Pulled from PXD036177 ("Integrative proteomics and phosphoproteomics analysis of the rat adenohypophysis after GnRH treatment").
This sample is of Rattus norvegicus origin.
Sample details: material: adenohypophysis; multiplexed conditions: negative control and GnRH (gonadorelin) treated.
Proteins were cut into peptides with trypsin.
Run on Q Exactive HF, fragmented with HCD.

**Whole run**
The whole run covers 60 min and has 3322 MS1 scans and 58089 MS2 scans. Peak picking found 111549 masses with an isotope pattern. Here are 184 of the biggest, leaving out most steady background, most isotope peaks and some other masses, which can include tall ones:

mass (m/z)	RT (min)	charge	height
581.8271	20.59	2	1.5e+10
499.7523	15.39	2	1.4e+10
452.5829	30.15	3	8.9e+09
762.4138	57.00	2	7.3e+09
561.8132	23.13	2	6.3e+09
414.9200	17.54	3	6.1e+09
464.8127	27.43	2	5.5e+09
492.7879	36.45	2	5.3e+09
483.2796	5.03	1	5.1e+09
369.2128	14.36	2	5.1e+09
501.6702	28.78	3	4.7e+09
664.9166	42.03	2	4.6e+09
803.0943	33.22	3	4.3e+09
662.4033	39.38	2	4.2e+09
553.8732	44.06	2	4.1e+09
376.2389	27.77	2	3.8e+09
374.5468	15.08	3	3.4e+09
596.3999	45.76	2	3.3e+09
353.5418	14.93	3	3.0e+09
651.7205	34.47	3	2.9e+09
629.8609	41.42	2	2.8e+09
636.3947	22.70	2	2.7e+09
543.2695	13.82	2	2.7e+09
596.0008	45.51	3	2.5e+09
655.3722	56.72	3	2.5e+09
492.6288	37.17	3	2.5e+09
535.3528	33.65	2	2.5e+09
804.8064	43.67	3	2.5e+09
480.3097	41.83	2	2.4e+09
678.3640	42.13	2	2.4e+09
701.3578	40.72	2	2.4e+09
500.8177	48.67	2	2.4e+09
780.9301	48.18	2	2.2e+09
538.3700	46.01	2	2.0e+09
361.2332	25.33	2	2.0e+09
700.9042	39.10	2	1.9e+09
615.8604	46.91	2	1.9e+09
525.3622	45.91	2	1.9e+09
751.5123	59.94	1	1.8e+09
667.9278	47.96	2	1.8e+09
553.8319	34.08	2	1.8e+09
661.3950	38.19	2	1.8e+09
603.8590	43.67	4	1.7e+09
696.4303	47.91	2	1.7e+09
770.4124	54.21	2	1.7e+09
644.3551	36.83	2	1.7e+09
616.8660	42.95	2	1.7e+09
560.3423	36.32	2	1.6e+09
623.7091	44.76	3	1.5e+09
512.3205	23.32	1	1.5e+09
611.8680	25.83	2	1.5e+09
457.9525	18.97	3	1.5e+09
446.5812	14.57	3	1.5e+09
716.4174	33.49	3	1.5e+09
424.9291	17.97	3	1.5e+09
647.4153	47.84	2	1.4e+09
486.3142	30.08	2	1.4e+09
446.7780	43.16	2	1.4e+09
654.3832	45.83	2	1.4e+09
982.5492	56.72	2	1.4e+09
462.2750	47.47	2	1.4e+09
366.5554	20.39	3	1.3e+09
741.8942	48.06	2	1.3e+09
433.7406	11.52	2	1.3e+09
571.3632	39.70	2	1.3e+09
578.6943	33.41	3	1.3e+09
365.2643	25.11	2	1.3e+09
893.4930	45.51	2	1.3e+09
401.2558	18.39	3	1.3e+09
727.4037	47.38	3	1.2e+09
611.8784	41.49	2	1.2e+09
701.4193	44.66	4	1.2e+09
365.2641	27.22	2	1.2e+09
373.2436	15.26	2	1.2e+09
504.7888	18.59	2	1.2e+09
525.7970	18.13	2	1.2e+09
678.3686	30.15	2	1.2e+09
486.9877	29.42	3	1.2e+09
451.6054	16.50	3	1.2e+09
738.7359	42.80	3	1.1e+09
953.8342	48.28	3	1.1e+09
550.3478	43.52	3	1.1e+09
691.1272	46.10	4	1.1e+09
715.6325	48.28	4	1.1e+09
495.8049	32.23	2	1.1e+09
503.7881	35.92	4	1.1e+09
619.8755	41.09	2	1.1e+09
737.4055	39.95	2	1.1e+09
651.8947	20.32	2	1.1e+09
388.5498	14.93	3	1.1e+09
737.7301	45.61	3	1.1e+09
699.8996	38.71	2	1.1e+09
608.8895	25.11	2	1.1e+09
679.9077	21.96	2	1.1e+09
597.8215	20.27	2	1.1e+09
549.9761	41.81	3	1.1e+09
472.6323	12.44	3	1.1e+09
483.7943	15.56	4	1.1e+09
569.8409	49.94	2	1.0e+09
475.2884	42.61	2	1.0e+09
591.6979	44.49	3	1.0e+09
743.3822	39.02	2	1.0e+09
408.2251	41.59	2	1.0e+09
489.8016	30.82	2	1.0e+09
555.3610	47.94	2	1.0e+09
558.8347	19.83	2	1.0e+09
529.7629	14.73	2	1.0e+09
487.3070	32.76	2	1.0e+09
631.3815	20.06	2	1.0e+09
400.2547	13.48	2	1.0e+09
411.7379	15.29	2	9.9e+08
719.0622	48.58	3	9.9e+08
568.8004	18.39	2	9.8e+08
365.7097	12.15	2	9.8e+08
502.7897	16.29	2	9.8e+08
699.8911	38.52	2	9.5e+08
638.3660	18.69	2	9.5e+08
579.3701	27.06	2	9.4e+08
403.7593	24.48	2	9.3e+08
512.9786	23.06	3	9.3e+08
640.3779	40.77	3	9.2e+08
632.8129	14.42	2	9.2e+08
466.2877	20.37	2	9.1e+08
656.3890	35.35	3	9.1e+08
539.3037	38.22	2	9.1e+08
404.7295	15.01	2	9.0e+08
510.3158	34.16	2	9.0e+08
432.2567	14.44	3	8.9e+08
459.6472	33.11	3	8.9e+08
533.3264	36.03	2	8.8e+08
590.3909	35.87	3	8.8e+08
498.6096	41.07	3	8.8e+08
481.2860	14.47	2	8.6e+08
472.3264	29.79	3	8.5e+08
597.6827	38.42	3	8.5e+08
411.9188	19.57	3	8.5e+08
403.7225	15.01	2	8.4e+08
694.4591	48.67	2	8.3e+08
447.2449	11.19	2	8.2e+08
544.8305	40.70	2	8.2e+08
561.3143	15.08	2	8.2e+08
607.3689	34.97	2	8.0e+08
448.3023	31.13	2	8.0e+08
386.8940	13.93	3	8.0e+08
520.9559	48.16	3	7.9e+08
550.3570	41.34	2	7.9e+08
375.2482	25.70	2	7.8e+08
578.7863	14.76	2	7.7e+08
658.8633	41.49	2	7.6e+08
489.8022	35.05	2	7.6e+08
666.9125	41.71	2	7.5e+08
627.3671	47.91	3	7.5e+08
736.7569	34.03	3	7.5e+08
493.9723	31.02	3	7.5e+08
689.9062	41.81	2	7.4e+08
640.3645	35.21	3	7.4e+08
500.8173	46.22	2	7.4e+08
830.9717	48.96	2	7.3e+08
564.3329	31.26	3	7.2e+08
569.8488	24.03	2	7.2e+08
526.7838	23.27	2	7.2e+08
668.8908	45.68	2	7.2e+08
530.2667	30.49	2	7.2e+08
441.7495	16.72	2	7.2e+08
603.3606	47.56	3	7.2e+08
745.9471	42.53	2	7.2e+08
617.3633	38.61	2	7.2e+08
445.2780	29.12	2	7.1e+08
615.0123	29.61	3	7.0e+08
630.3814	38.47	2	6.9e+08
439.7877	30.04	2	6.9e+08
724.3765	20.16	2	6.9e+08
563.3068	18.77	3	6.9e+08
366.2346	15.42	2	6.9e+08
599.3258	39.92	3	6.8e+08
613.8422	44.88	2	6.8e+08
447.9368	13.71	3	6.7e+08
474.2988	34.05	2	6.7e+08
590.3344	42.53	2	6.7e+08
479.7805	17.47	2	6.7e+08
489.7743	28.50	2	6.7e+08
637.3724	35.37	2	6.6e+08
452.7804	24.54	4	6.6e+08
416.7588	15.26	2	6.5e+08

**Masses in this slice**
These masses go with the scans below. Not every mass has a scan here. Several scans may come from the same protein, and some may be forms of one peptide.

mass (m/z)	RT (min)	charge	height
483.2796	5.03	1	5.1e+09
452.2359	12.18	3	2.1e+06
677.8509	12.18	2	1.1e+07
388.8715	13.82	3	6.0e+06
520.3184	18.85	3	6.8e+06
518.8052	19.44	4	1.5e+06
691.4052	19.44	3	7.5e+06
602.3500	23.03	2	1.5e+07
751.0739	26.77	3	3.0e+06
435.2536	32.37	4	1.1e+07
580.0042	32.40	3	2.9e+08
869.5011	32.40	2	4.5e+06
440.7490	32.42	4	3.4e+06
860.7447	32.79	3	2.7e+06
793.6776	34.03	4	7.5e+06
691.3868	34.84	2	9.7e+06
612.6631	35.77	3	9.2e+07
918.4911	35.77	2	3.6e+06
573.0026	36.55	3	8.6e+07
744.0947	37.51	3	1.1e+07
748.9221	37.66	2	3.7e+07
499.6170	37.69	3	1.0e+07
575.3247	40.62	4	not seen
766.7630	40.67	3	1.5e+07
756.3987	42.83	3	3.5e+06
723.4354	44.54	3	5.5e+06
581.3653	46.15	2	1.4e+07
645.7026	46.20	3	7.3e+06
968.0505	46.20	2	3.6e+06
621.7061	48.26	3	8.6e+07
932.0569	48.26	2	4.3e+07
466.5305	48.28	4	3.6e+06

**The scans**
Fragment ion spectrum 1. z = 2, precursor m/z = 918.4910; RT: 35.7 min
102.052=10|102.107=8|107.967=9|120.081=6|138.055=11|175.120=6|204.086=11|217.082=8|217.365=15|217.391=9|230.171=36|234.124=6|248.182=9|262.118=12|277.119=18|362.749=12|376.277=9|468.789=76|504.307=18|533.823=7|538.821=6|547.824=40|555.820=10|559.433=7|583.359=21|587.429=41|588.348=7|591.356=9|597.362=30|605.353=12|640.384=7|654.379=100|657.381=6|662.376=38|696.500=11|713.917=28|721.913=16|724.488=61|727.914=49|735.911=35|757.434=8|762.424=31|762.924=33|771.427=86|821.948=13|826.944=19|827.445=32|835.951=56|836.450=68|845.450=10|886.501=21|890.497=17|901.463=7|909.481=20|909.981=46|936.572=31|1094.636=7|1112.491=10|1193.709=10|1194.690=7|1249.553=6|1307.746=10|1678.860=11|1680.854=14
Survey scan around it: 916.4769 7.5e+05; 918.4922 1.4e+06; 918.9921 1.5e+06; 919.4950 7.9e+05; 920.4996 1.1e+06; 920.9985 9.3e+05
Assigned peaks: y10+ (1112.49); y11+ (1249.55); b1+ (587.43); b2+ (724.49); b4+ (936.57); b6+ (1094.64); b6++ (547.82); b7+ (1193.71); b7++ (597.36); b8+ (1307.75); b8++ (654.38); b9++ (727.91); b10++ (771.43); b11++ (835.95); y2-H2O+ (277.12); b6-H2O++ (538.82); b7-H2O++ (588.35); b10-H2O++ (762.42); b10-NH3++ (762.92); b11-H2O++ (826.94); b11-NH3++ (827.45); a1+ (559.43); a2+ (696.50); prec-H2O++ (909.48); prec-NH3++ (909.98); int(SE) (217.08); int(NF-CO) (234.12); int(NF) (262.12); imm(F) (120.08); whole tag (230.17); b11++ isotope (836.45)
Match: (tmt)-K(tmt)HPDASVNFSEF [0.99]

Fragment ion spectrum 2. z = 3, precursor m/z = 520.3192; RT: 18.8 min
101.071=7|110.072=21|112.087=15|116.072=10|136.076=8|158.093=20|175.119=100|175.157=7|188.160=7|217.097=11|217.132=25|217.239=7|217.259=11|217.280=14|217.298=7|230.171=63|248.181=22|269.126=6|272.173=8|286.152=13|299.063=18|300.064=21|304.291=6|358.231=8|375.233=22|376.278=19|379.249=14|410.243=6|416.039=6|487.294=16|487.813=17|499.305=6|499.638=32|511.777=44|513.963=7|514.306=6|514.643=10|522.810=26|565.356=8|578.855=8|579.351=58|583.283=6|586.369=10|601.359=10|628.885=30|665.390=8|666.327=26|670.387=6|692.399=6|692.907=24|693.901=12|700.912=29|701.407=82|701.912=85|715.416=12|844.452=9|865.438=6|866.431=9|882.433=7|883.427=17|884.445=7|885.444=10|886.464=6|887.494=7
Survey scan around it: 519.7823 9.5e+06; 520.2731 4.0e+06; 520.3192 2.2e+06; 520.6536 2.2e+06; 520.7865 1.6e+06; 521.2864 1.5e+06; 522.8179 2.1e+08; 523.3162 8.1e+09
Assigned peaks: y1+ (175.12); y5+ (586.37); y6+ (715.42); y7+ (844.45); y8++ (601.36); b1+ (358.23); b4++ (487.29); b5++ (522.81); b6++ (579.35); b7++ (628.89); b8++ (692.91); y1-NH3+ (158.09); y2-NH3+ (286.15); prec-NH3+++ (514.64); imm(Q) (101.07); imm(R-NH3) (112.09); whole tag (230.17)
Match: (tmt)-QK(tmt)EEALVQR [0.99]

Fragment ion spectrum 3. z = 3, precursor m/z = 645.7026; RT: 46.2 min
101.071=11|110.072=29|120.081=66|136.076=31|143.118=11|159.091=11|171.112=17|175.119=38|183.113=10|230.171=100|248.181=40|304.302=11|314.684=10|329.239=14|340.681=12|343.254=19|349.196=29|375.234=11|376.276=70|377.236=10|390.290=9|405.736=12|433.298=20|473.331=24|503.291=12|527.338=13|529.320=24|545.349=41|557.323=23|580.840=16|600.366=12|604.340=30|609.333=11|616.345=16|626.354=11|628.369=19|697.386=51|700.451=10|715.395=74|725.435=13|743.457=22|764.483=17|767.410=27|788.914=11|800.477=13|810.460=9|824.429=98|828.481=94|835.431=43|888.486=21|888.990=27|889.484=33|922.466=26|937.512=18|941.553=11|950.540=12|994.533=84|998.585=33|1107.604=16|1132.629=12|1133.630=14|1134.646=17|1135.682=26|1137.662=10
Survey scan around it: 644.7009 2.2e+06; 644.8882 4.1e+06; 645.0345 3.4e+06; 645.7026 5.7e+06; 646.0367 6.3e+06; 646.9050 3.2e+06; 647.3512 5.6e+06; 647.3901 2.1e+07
Assigned peaks: y1+ (175.12); y3+ (375.23); y4+ (503.29); y5+ (604.34); y6+ (767.41); y7+ (824.43); y8+ (937.51); y9+ (994.53); y10+ (1107.60); b1+ (329.24); b3+ (557.32); b4+ (628.37); b5+ (715.40); b6+ (828.48); b7+ (941.55); b8+ (998.59); b5-H2O+ (697.39); b6-H2O+ (810.46); a3+ (529.32); a4+ (600.37); int(IG-CO) (143.12); int(IG) (171.11); imm(Q) (101.07); imm(Y) (136.08); whole tag (230.17)
Match: (tmt)-VNNASLIGLGYTQSLR [0.99]

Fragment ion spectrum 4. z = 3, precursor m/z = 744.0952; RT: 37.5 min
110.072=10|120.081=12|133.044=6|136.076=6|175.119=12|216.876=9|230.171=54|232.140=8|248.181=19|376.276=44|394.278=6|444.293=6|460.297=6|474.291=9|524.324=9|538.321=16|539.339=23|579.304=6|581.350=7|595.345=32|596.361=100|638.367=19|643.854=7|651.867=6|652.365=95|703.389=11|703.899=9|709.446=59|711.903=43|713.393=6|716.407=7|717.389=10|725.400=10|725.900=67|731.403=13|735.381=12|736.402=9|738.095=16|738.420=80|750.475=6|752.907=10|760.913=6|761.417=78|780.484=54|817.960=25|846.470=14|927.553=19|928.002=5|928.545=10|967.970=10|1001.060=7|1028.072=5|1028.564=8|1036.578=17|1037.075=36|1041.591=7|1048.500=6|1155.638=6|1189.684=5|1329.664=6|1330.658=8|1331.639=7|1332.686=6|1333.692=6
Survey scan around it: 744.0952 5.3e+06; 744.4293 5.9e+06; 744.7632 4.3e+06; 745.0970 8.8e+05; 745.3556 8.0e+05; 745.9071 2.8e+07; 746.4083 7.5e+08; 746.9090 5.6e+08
Assigned peaks: y1+ (376.28); y2+ (539.34); y3+ (596.36); y4+ (709.45); y5+ (780.48); y6+ (927.55); y7+ (1041.59); y8+ (1155.64); b3++ (394.28); b4++ (474.29); b5++ (538.32); b6+ (1189.68); b6++ (595.35); b7++ (652.37); b8++ (725.90); b9++ (761.42); b10++ (817.96); b11++ (846.47); b12++ (928.00); b7-NH3++ (643.85); b8-NH3++ (717.39); b9-NH3++ (752.91); prec-H2O+++ (738.10); prec-NH3+++ (738.42); imm(F) (120.08); imm(C(cam)) (133.04); imm(Y) (136.08); whole tag (230.17)
Match: (tmt)-SK(tmt)LC(cam)QNNFALGYK(tmt) [0.99]

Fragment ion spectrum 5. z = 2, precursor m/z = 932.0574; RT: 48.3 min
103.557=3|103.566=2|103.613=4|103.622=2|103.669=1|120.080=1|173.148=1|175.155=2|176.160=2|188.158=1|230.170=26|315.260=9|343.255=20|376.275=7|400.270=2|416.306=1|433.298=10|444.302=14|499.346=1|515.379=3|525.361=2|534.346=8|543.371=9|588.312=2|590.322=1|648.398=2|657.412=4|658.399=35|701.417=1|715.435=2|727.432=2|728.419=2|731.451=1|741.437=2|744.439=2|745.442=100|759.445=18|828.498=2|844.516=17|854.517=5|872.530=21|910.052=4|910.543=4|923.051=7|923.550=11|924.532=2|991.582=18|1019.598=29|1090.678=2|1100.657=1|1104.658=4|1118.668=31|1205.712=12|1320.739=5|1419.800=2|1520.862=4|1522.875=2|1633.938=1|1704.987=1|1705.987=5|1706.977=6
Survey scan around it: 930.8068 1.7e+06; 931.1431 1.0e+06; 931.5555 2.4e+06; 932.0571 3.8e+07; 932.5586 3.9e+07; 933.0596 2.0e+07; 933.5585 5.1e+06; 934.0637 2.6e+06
Assigned peaks: y1+ (376.28); y2+ (433.30); y3+ (534.35); y5+ (745.44); y6+ (844.52); y7+ (991.58); y8+ (1104.66); y9+ (1205.71); y10+ (1320.74); y11+ (1419.80); y12+ (1520.86); b1+ (343.26); b2+ (444.30); b3+ (543.37); b4+ (658.40); b5+ (759.45); b6+ (872.53); b7+ (1019.60); b8+ (1118.67); y5-H2O+ (727.43); y5-NH3+ (728.42); b3-H2O+ (525.36); b5-H2O+ (741.44); b6-H2O+ (854.52); b8-H2O+ (1100.66); a1+ (315.26); a2+ (416.31); a3+ (515.38); a5+ (731.45); a8+ (1090.68); prec-H2O++ (923.05); prec-NH3++ (923.55); imm(F) (120.08); whole tag (230.17)
Match: (tmt)-LTVDTIFVPNTGK(tmt) [0.99]

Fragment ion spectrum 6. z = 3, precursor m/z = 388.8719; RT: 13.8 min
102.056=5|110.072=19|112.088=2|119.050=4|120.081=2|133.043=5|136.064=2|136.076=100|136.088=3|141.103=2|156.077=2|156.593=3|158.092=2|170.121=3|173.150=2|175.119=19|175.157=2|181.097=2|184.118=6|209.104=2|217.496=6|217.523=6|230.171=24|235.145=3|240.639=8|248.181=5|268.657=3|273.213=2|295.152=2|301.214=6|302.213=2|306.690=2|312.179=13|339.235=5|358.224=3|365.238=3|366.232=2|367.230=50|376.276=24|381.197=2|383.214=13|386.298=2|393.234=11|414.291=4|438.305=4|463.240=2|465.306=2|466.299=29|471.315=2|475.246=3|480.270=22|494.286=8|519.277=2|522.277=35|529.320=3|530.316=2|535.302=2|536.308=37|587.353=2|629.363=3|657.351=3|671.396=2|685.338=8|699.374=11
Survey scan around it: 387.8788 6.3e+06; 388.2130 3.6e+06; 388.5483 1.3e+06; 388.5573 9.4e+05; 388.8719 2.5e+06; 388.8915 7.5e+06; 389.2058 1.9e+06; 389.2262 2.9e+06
Assigned peaks: y1+ (175.12); y2+ (312.18); y2++ (156.59); y3+ (383.21); y4+ (480.27); y4++ (240.64); b1+ (393.23); b2+ (522.28); b3+ (685.34); y1-NH3+ (158.09); y2-NH3+ (295.15); y4-NH3+ (463.24); a1+ (365.24); a2+ (494.29); a3+ (657.35); int(AH) (209.10); imm(E) (102.06); imm(H) (110.07); imm(R-NH3) (112.09); imm(Y) (136.08); whole tag (230.17)
Match: (tmt)-YEYPAHR [0.99]

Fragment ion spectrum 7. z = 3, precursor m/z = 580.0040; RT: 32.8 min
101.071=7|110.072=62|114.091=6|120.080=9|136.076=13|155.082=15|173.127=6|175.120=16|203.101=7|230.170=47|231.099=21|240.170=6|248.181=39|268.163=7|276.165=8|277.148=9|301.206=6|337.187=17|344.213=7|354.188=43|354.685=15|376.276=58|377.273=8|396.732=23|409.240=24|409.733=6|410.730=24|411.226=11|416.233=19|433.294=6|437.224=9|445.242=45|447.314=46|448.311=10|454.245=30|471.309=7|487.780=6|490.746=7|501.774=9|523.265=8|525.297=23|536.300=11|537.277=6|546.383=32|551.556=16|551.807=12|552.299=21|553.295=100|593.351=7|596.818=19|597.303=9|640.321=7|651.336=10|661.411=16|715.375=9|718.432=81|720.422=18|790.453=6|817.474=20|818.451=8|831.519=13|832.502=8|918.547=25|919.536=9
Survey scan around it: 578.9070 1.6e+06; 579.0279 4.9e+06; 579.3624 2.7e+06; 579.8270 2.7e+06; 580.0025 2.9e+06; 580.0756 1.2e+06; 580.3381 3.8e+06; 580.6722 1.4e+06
Assigned peaks: y1+ (376.28); y2+ (447.31); y3+ (546.38); y4+ (661.41); y5+ (718.43); y6+ (831.52); y7+ (918.55); y10++ (593.35); b2+ (416.23); b3+ (553.30); b3++ (277.15); b5++ (354.19); b6++ (410.73); b7++ (454.25); b10++ (596.82); b7-H2O++ (445.24); a3+ (525.30); int(PG) (155.08); imm(H) (110.07); whole tag (230.17)
Match: (tmt)-GEHPGLSIGDVAK(tmt) [0.99]

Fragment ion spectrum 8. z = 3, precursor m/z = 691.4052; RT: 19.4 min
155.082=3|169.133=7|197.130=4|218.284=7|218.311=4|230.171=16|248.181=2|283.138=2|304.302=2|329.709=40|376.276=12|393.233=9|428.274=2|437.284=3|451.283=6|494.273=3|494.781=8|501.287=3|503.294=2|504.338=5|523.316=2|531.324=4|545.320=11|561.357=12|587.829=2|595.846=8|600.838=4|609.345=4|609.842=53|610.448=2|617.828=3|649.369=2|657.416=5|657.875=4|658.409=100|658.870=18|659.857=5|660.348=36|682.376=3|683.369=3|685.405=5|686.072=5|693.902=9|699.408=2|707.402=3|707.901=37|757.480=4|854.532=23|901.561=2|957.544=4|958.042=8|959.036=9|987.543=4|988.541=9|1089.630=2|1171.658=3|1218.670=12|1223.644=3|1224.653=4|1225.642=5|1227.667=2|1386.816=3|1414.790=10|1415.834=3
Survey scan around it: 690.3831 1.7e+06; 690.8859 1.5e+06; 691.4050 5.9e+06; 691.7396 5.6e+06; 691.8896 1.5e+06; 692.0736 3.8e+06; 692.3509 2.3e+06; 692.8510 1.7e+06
Assigned peaks: y1+ (376.28); y2+ (504.34); y3+ (561.36); y4+ (658.41); y4++ (329.71); y5+ (757.48); y6+ (854.53); y9+ (1171.66); b4+ (901.56); b4++ (451.28); b6+ (1089.63); b6++ (545.32); b7+ (1218.67); b7++ (609.84); b9+ (1414.79); b9++ (707.90); b7-H2O++ (600.84); b8-H2O++ (649.37); prec-H2O+++ (685.41); int(PG) (155.08); int(PV-CO) (169.13); int(PV) (197.13); int(PGQ) (283.14); whole tag (230.17)
Match: (tmt)-K(tmt)GQESTEPVPGQK(tmt) [0.99]

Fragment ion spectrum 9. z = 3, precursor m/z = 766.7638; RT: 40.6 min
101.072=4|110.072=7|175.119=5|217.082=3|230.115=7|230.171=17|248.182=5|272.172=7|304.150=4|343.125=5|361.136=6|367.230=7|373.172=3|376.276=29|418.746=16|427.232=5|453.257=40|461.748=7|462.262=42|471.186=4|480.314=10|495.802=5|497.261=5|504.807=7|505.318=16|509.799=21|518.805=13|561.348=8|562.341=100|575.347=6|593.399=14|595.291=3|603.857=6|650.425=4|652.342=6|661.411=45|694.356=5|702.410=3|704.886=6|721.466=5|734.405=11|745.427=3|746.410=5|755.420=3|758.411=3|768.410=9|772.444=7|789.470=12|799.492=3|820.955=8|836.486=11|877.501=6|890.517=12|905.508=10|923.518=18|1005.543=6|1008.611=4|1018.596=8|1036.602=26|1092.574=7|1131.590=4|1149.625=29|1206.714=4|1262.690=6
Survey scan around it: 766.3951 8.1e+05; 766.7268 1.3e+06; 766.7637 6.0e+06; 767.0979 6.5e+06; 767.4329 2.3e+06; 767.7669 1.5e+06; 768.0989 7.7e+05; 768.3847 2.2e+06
Assigned peaks: y1+ (376.28); y2+ (505.32); y3+ (562.34); y4+ (661.41); y5+ (789.47); y6+ (890.52); y7+ (1005.54); y8+ (1092.57); y10+ (1262.69); b1+ (367.23); b2+ (480.31); b3+ (593.40); b4+ (650.43); b6+ (836.49); b6++ (418.75); b7+ (923.52); b7++ (462.26); b8+ (1036.60); b8++ (518.81); b9++ (575.35); b10+ (1206.71); b10++ (603.86); b12++ (704.89); y5-NH3+ (772.44); y9-H2O+ (1131.59); b7-H2O+ (905.51); b7-H2O++ (453.26); b8-H2O+ (1018.60); b8-H2O++ (509.80); b13-H2O++ (746.41); a8+ (1008.61); int(DT) (217.08); int(TQ) (230.12); int(GSDT) (361.14); int(IGSD) (373.17); imm(Q) (101.07); imm(H) (110.07); whole tag (230.17)
Match: (tmt)-HLIGADSLIGSDTQVGEK(tmt) [0.99]

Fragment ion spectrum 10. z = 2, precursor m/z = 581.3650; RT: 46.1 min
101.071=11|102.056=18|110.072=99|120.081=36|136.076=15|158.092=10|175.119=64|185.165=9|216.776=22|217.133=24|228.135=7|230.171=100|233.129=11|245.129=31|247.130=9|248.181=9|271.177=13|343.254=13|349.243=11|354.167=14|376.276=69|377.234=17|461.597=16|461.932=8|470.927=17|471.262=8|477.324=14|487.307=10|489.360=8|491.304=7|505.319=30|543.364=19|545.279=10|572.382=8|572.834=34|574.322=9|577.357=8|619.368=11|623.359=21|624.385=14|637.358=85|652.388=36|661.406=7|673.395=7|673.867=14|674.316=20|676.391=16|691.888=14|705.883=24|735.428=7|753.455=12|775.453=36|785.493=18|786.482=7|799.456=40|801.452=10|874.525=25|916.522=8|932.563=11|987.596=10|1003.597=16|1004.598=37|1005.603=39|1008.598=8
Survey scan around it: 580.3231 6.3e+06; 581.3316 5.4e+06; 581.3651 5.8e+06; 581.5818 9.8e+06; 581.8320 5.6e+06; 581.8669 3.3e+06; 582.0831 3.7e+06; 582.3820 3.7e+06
Assigned peaks: y1+ (175.12); y5+ (543.36); y7+ (785.49); b1+ (377.23); b3+ (619.37); b4+ (676.39); b5+ (775.45); b6+ (874.53); b7+ (987.60); y1-NH3+ (158.09); y2-NH3+ (271.18); a1+ (349.24); imm(E) (102.06); imm(F) (120.08); whole tag (230.17)
Match: (tmt)-FIEGVVLR [0.99]

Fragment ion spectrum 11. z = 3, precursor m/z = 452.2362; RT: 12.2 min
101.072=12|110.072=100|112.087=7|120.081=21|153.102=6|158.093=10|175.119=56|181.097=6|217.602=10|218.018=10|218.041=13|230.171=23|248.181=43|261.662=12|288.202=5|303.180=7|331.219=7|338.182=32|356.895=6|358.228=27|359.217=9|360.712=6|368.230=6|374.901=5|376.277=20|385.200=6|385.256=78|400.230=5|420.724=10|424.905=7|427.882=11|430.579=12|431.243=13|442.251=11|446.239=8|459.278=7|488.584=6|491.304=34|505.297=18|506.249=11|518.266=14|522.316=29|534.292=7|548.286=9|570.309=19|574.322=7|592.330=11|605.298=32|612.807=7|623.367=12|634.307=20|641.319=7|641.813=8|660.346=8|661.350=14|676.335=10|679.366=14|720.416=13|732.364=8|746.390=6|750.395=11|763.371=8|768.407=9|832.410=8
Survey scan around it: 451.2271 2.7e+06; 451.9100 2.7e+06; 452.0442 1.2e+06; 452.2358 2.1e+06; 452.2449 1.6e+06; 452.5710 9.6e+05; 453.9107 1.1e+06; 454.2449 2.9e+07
Assigned peaks: y1+ (175.12); y2+ (303.18); y3+ (431.24); y4+ (518.27); y5+ (605.30); y6+ (676.34); y7+ (763.37); b1+ (358.23); b2+ (505.30); b3+ (592.33); b4+ (679.37); b5+ (750.40); y1-NH3+ (158.09); b3-H2O+ (574.32); b4-H2O+ (661.35); prec-H2O+++ (446.24); imm(Q) (101.07); imm(R-NH3) (112.09); imm(F) (120.08); whole tag (230.17)
Match: (tmt)-QFSSASSQQR [0.99]

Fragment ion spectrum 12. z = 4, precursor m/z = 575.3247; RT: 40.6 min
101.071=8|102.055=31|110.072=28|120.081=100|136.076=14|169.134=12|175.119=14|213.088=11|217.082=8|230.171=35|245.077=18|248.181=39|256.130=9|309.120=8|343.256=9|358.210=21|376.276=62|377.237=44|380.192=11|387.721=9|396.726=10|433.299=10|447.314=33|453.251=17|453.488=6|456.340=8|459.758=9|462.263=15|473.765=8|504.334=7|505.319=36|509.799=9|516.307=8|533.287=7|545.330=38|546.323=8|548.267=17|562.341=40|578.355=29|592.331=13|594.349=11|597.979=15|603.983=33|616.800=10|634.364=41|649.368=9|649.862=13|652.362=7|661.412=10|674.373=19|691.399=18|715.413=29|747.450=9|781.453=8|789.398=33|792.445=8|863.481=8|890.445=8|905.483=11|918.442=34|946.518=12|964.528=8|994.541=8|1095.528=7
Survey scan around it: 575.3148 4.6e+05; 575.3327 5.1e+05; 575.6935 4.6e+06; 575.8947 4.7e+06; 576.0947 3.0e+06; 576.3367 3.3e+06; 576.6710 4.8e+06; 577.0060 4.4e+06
The same neutral mass as scan 9, in a different charge state and at about the same time. Shared peaks include that scan's b7++, y1+, y2+, y3+ and y4+.
Assigned peaks: y1+ (376.28); y2+ (505.32); y3+ (562.34); y4+ (661.41); b7++ (462.26); b8-H2O++ (509.80); imm(Q) (101.07); imm(E) (102.06); imm(H) (110.07); whole tag (230.17)
Match: (tmt)-HLIGADSLIGSDTQVGEK(tmt) [0.90]

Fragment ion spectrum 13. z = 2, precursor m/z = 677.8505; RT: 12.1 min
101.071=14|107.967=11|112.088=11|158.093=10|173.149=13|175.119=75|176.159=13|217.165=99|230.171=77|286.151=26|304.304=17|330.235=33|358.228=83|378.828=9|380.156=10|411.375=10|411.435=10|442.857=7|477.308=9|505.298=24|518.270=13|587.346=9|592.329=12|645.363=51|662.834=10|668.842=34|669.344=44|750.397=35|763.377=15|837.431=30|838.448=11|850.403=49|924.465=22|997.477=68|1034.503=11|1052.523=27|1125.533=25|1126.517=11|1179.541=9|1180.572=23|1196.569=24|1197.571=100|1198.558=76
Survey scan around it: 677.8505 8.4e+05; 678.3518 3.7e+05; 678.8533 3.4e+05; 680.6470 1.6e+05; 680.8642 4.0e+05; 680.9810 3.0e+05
The same neutral mass as scan 11, in a different charge state and at about the same time. The peaks in common include scan 11's b1+, b2+, b3+, b5+, y1+, y4+ and y7+.
Assigned peaks: y1+ (175.12); y4+ (518.27); y7+ (763.38); y8+ (850.40); y9+ (997.48); b1+ (358.23); b2+ (505.30); b3+ (592.33); b5+ (750.40); b6+ (837.43); b7+ (924.47); b8+ (1052.52); b9+ (1180.57); y1-NH3+ (158.09); y2-NH3+ (286.15); b8-H2O+ (1034.50); a1+ (330.24); a2+ (477.31); prec-H2O++ (668.84); prec-NH3++ (669.34); imm(Q) (101.07); imm(R-NH3) (112.09); whole tag (230.17)
Match: (tmt)-QFSSASSQQR [0.99]

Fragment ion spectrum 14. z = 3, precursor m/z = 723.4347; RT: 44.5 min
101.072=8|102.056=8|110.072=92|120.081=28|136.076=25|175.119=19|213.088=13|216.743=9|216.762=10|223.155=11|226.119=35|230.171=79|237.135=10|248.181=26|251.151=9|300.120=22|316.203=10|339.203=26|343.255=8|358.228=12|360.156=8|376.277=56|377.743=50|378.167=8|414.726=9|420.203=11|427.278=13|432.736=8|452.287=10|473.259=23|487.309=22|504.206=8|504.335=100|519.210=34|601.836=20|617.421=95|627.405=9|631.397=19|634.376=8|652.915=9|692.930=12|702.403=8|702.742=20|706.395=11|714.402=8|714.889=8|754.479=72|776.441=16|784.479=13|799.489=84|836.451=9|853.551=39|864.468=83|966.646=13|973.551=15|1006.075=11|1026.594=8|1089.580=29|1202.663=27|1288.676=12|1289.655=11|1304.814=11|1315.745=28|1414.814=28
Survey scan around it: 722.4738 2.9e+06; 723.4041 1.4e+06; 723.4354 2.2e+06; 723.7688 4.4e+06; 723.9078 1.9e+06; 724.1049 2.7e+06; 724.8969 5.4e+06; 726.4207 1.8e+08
Assigned peaks: y1+ (376.28); y2+ (504.34); y3+ (617.42); y4+ (754.48); y4++ (377.74); y5+ (853.55); y5++ (427.28); y9++ (652.92); b3+ (378.17); b5+ (864.47); b5++ (432.74); b7+ (1089.58); b8+ (1202.66); b8++ (601.84); b9+ (1315.75); b10+ (1414.81); b11++ (776.44); y2-NH3+ (487.31); b2-H2O+ (213.09); b3-H2O+ (360.16); a1+ (102.06); int(HI-CO) (223.16); int(PQ) (226.12); int(VH) (237.14); int(HI) (251.15); int(PQI) (339.20); int(PQII) (452.29); int(FEK(tmt)) (634.38); imm(Q) (101.07); imm(H) (110.07); imm(F) (120.08); whole tag (230.17)
Match: (ac)-STFEK(tmt)PQIIVHIQK(tmt) [0.99]

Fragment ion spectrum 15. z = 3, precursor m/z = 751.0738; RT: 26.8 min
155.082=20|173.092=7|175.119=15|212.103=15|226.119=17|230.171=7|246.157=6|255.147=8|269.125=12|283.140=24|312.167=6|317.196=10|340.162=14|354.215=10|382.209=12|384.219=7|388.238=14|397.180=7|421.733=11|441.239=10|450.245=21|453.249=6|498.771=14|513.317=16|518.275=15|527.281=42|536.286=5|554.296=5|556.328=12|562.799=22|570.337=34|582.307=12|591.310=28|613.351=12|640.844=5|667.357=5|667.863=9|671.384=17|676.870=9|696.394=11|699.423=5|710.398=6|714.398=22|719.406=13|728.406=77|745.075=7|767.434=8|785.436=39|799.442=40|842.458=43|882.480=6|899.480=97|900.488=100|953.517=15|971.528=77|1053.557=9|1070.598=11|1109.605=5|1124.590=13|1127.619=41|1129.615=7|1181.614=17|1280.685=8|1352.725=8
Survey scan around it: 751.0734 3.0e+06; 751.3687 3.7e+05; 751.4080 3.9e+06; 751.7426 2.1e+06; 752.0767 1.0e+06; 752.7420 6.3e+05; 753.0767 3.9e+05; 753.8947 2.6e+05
Assigned peaks: y1+ (175.12); y2+ (246.16); y3+ (317.20); y5+ (513.32); y6+ (570.34); y7+ (671.38); y8+ (728.41); y9+ (799.44); y10+ (900.49); y11+ (971.53); y12+ (1070.60); y13+ (1127.62); y16+ (1352.73); y16++ (676.87); b2+ (388.24); b4+ (556.33); b5+ (613.35); b6+ (714.40); b7+ (785.44); b8+ (842.46); b9+ (899.48); b11+ (1053.56); b12+ (1124.59); b13+ (1181.61); b14+ (1280.69); y8-H2O+ (710.40); y10-H2O+ (882.48); y11-H2O+ (953.52); y13-H2O+ (1109.61); y16-H2O++ (667.86); b6-H2O+ (696.39); prec-H2O+++ (745.08); int(GP) (155.08); int(TA) (173.09); int(GGP) (212.10); int(PAG) (226.12); int(GGPG) (269.13); int(AGGP) (283.14); int(PGAGV) (382.21); int(PGAGVA) (453.25); whole tag (230.17)
Match: (tmt)-ASPAGTAGGPGAGVATAGTGPVAAR [0.99]

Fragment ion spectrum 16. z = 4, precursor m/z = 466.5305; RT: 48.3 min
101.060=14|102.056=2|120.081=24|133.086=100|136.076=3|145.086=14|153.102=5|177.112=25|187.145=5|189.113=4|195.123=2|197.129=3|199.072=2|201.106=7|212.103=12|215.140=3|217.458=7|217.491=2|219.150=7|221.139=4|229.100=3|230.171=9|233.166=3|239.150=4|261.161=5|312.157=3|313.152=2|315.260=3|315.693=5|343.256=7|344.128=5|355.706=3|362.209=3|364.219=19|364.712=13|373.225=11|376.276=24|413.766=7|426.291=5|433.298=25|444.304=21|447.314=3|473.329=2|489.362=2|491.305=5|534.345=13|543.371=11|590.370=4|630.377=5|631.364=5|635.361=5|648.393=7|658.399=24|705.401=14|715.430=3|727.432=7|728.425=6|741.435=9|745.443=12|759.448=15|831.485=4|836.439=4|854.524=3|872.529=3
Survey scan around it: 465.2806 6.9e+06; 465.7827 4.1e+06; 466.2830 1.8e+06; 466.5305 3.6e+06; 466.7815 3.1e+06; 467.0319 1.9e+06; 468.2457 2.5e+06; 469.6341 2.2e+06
The same neutral mass as scan 5, in a different charge state and at about the same time. The peaks in common include that scan's b3+, b4+, b5+, b6+, y1+, y2+, y3+ and y5+.
Assigned peaks: y1+ (376.28); y2+ (433.30); y3+ (534.35); y4+ (648.39); y5+ (745.44); y5++ (373.23); y11++++ (355.71); b1+ (343.26); b2+ (444.30); b3+ (543.37); b4+ (658.40); b5+ (759.45); b6+ (872.53); y4-H2O+ (630.38); y4-NH3+ (631.36); y4-H2O++ (315.69); y5-H2O+ (727.43); y5-H2O++ (364.22); y5-NH3++ (364.71); b2-H2O+ (426.29); b5-H2O+ (741.44); b6-H2O+ (854.52); a1+ (315.26); int(TI-CO) (187.15); int(VP) (197.13); int(PN) (212.10); int(TI) (215.14); int(IF-CO) (233.17); int(IF) (261.16); int(PNT) (313.15); int(TIF) (362.21); imm(F) (120.08); whole tag (230.17)
Match: (tmt)-LTVDTIFVPNTGK(tmt) [0.99]

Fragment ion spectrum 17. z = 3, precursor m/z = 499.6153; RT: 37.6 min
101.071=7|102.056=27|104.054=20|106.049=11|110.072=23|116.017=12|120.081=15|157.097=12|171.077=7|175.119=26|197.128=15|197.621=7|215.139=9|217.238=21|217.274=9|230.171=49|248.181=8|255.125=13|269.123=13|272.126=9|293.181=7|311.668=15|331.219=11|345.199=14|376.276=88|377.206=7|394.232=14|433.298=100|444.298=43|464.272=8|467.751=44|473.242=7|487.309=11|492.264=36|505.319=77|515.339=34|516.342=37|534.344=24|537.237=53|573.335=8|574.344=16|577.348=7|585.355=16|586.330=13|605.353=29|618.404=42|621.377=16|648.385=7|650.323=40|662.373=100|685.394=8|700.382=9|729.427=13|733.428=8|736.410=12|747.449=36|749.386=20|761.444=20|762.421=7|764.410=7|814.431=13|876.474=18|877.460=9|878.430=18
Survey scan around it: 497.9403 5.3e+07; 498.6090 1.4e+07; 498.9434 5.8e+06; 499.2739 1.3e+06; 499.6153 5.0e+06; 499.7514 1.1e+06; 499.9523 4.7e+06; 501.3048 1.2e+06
Assigned peaks: y1+ (376.28); y2+ (433.30); y3+ (534.34); y4+ (621.38); y5+ (736.41); b1+ (345.20); b2+ (492.26); b3+ (605.35); b4+ (662.37); b5+ (761.44); b6+ (876.47); y3-H2O+ (516.34); a2+ (464.27); a3+ (577.35); int(GVD) (272.13); imm(F) (120.08); whole tag (230.17)
Match: (tmt)-DFIGVDSTGK(tmt) [0.90] / (tmt)-M(ox)C(cam)LVEIEK(tmt) at M+1 [0.05]
The fragments do not clearly separate these candidates.

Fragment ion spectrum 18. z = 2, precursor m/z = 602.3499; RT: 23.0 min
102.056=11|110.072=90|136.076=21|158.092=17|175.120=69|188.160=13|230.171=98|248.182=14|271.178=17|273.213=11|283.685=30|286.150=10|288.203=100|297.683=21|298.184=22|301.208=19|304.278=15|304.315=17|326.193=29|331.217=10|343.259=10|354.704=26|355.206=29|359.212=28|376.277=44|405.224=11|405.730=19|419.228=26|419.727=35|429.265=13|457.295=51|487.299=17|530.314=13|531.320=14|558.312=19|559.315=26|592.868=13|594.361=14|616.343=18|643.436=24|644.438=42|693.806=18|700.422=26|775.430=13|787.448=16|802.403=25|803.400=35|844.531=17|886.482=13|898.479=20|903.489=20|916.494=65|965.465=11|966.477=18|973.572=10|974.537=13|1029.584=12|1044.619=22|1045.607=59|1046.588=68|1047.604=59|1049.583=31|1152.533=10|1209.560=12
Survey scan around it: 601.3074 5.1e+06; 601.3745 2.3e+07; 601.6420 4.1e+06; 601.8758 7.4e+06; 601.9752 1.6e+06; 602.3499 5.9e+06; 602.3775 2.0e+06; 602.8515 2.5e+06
Assigned peaks: y1+ (175.12); y2+ (288.20); y7+ (775.43); y8+ (903.49); b1+ (301.21); b2+ (429.27); b3+ (530.31); b5+ (700.42); b6+ (787.45); b7+ (916.49); b8+ (1029.58); y1-NH3+ (158.09); y2-NH3+ (271.18); b7-H2O+ (898.48); a1+ (273.21); imm(E) (102.06); whole tag (230.17)
Match: (tmt)-AQTAVSELR [0.99]
Likely co-fragmented peptide: (tmt)-IGGHGGEYGEEALQR [z=3] - b3+ (457.30); y4+ (487.30); b4+ (594.36); y5+ (616.34); y7+ (802.40); y8+ (965.47)

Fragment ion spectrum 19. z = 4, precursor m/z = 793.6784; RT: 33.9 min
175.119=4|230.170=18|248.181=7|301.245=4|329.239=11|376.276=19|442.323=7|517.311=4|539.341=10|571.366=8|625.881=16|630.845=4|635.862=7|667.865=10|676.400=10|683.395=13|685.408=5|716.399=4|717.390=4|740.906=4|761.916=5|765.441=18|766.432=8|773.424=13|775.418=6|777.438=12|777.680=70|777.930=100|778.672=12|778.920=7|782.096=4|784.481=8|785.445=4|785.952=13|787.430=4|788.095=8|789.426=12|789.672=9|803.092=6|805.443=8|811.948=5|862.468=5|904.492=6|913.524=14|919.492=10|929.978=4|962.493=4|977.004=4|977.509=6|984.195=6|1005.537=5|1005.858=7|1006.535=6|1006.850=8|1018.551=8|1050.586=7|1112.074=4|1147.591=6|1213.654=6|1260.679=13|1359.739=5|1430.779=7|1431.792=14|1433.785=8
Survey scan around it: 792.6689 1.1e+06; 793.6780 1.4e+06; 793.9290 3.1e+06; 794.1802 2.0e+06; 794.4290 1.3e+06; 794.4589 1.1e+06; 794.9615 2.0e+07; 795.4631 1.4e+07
Assigned peaks: y1+ (376.28); y4+ (765.44); y6++ (625.88); y7++ (683.40); y8++ (740.91); y10++ (811.95); y11++ (862.47); y12++ (919.49); y13++ (977.00); b5++ (517.31); b7++ (667.87); b9++ (775.42); b15+++ (803.09); prec-CH4SO++++ (777.68); prec-NH3++++ (789.43); whole tag (230.17); prec-CH4SO++++ isotope (777.93); prec-NH3++++ isotope (789.67); y13++ isotope (977.51)
Match: (tmt)-K(tmt)LGEM(ox)WN(deam)NTAADDK(tmt)QPYEK(tmt) [0.85] / (tmt)-K(tmt)LGEMW(ox)N(deam)NTAADDK(tmt)QPYEK(tmt) [0.10]
These differ only in where the modification sits.

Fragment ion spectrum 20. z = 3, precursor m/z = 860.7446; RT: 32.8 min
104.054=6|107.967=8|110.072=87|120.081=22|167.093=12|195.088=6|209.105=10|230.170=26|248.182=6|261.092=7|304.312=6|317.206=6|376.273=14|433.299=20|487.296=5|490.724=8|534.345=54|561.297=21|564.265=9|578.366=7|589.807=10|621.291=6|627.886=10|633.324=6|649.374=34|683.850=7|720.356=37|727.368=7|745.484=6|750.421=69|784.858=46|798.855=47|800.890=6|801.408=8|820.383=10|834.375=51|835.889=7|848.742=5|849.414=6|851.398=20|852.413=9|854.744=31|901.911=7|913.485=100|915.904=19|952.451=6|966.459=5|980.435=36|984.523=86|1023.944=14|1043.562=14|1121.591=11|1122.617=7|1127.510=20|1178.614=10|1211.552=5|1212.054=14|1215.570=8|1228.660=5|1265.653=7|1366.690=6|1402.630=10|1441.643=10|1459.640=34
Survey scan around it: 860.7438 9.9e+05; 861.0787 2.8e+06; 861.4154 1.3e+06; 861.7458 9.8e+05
Assigned peaks: y1+ (376.27); y2+ (433.30); y3+ (534.35); y4+ (649.37); y5+ (750.42); y6+ (913.49); y7+ (984.52); y8+ (1121.59); y8++ (561.30); y9+ (1178.61); y9++ (589.81); y10+ (1265.65); y10++ (633.32); y11+ (1366.69); y11++ (683.85); y12++ (727.37); y13++ (800.89); b1+ (317.21); b3+ (564.27); b4+ (621.29); b5+ (720.36); b6+ (851.40); b7+ (980.44); b8+ (1127.51); b11+ (1402.63); b12+ (1459.64); b13++ (798.86); b14++ (834.38); b15++ (915.90); b17++ (1023.94); b12-H2O+ (1441.64); a7+ (952.45); prec-H2O+++ (854.74); int(GH-CO) (167.09); int(GH) (195.09); int(HA) (209.11); int(ME) (261.09); imm(M) (104.05); imm(H) (110.07); imm(F) (120.08); whole tag (230.17)
Match: (tmt)-SC(cam)SGVMEFSTSGHAYTDTGK(tmt) [0.99]

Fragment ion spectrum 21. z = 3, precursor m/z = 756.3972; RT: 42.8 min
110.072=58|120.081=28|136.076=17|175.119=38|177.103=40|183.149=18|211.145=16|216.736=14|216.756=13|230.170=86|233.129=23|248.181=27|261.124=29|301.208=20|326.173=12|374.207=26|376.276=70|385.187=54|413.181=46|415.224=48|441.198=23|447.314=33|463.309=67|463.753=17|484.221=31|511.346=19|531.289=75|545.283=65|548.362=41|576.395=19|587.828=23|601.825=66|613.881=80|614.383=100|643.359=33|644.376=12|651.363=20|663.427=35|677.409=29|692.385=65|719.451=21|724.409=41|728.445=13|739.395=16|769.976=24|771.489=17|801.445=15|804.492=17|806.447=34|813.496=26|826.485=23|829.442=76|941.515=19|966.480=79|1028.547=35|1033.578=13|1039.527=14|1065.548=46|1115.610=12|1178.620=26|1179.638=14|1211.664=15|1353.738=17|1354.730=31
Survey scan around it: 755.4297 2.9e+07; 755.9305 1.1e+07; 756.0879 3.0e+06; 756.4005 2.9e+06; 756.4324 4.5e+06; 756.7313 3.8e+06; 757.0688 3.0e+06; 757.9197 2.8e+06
Assigned peaks: y1+ (376.28); y2+ (447.31); y3+ (548.36); y4+ (677.41); y5+ (806.45); y6+ (966.48); y7+ (1065.55); b4+ (692.39); b5+ (829.44); b5++ (415.22); b6++ (463.75); b7++ (545.28); b8++ (601.83); b9++ (651.36); a5+ (801.45); int(PYL) (374.21); imm(H) (110.07); imm(F) (120.08); imm(Y) (136.08); whole tag (230.17)
Match: (tmt)-FLSDHPYLVC(cam)EETAK(tmt) [0.99]

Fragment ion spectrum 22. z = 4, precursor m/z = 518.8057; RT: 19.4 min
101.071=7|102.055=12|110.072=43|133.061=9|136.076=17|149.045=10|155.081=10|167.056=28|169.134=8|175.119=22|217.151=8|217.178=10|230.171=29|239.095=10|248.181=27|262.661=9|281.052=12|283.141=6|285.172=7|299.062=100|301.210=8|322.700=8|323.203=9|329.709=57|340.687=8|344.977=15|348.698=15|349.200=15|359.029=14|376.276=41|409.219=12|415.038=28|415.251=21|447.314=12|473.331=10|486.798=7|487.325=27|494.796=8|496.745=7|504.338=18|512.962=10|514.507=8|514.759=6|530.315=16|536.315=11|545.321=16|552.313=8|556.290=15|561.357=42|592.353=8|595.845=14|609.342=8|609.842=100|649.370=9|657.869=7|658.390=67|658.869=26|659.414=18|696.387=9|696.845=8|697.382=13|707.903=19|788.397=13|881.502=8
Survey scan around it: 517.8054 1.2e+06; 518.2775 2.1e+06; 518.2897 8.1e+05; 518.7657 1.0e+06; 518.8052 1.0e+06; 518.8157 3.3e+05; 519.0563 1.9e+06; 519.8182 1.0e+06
Same neutral mass as scan 8, at another charge and at about the same time. The peaks in common include that scan's b6++, b7++, b9++, y1+, y2+, y3+ and y4++.
Assigned peaks: y1+ (376.28); y2+ (504.34); y3+ (561.36); y4++ (329.71); b5++ (494.80); b6++ (545.32); b7++ (609.84); b9++ (707.90); b6-H2O++ (536.32); int(PGQ) (283.14); imm(Q) (101.07); imm(E) (102.06); whole tag (230.17)
Match: (tmt)-K(tmt)GQESTEPVPGQK(tmt) [0.99]

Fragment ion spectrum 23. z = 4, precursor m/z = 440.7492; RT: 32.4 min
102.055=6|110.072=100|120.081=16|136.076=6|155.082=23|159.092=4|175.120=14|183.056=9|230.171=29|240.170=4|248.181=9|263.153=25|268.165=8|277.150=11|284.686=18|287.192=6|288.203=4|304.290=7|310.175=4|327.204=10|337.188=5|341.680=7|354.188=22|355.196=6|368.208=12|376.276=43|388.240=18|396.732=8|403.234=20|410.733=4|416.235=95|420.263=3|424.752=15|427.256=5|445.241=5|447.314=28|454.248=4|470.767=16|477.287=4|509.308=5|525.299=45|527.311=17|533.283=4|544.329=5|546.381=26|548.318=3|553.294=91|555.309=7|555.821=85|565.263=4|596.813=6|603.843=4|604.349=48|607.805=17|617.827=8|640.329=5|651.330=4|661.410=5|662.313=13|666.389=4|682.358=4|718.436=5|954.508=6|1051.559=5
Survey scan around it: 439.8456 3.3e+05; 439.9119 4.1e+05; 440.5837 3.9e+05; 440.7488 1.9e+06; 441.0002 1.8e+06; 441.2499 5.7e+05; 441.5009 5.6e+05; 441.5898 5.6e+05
Assigned peaks: nothing assigned
Match: no reliable match

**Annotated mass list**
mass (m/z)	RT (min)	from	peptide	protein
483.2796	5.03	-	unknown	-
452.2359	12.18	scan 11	(tmt)-QFSSASSQQR	Eif2b3
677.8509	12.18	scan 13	(tmt)-QFSSASSQQR	Eif2b3
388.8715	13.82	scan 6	(tmt)-YEYPAHR	Dnaaf10
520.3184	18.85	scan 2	(tmt)-QK(tmt)EEALVQR	Cdc37l1
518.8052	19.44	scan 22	(tmt)-K(tmt)GQESTEPVPGQK(tmt)	Eif2b3
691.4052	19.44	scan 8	(tmt)-K(tmt)GQESTEPVPGQK(tmt)	Eif2b3
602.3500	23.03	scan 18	(tmt)-AQTAVSELR	Cdc37l1
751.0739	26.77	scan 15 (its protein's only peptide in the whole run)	(tmt)-ASPAGTAGGPGAGVATAGTGPVAAR	Taf10 (rests on one peptide)
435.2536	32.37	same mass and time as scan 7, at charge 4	(tmt)-GEHPGLSIGDVAK(tmt)	Hmgb1
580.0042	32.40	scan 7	(tmt)-GEHPGLSIGDVAK(tmt)	Hmgb1
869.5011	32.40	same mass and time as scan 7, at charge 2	(tmt)-GEHPGLSIGDVAK(tmt)	Hmgb1
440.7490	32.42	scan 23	unknown	-
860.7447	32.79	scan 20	(tmt)-SC(cam)SGVMEFSTSGHAYTDTGK(tmt)	a variant or close relative of Vdac3
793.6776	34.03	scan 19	(tmt)-K(tmt)LGEM(ox)WN(deam)NTAADDK(tmt)QPYEK(tmt) (site uncertain)	Hmgb1
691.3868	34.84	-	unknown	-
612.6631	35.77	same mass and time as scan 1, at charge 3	(tmt)-K(tmt)HPDASVNFSEF	Hmgb1
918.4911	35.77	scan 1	(tmt)-K(tmt)HPDASVNFSEF	Hmgb1
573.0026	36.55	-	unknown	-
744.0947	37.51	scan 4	(tmt)-SK(tmt)LC(cam)QNNFALGYK(tmt)	Vdac3
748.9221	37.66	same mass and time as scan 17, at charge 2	(tmt)-DFIGVDSTGK(tmt)	Eif2b3
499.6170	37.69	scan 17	(tmt)-DFIGVDSTGK(tmt)	Eif2b3
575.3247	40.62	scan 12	(tmt)-HLIGADSLIGSDTQVGEK(tmt)	Eif2b3
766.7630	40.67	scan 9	(tmt)-HLIGADSLIGSDTQVGEK(tmt)	Eif2b3
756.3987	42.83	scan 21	(tmt)-FLSDHPYLVC(cam)EETAK(tmt)	Cdc37l1
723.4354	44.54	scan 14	(ac)-STFEK(tmt)PQIIVHIQK(tmt)	Dnaaf10
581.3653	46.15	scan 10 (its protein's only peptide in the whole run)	(tmt)-FIEGVVLR	Sqle (rests on one peptide)
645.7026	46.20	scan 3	(tmt)-VNNASLIGLGYTQSLR	Vdac3
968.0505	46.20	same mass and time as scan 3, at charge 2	(tmt)-VNNASLIGLGYTQSLR	Vdac3
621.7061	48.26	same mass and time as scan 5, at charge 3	(tmt)-LTVDTIFVPNTGK(tmt)	Vdac3
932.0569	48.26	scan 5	(tmt)-LTVDTIFVPNTGK(tmt)	Vdac3
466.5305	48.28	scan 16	(tmt)-LTVDTIFVPNTGK(tmt)	Vdac3

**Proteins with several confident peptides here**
- Scans 1, 7 and 19: 3 peptides of High mobility group protein B1 (Hmgb1, P63159). These scans cover residues 30-41 and 115-146 of its 215 residues.
- Scans 2, 18 and 21: 3 peptides of Hsp90 co-chaperone Cdc37-like 1 (Cdc37l1, Q5XIC3). These scans cover residues 96-104, 112-120 and 180-194 of its 335 residues.
- Scans 3, 4, 5, 16 and 20: 4 peptides of Non-selective voltage-gated ion channel VDAC3 (Vdac3, Q9R1Z0) or of its close relatives.
- Scans 6 and 14: 2 peptides of Dynein axonemal assembly factor 10 (Dnaaf10, A0ABK0LJT3). These scans cover residues 2-15 and 299-305 of its 367 residues.
- Scans 8, 9, 11, 12, 13, 17 and 22: 4 peptides of Translation initiation factor eIF2B subunit gamma (Eif2b3, P70541). These scans cover residues 134-146, 156-165, 236-245 and 350-367 of its 452 residues.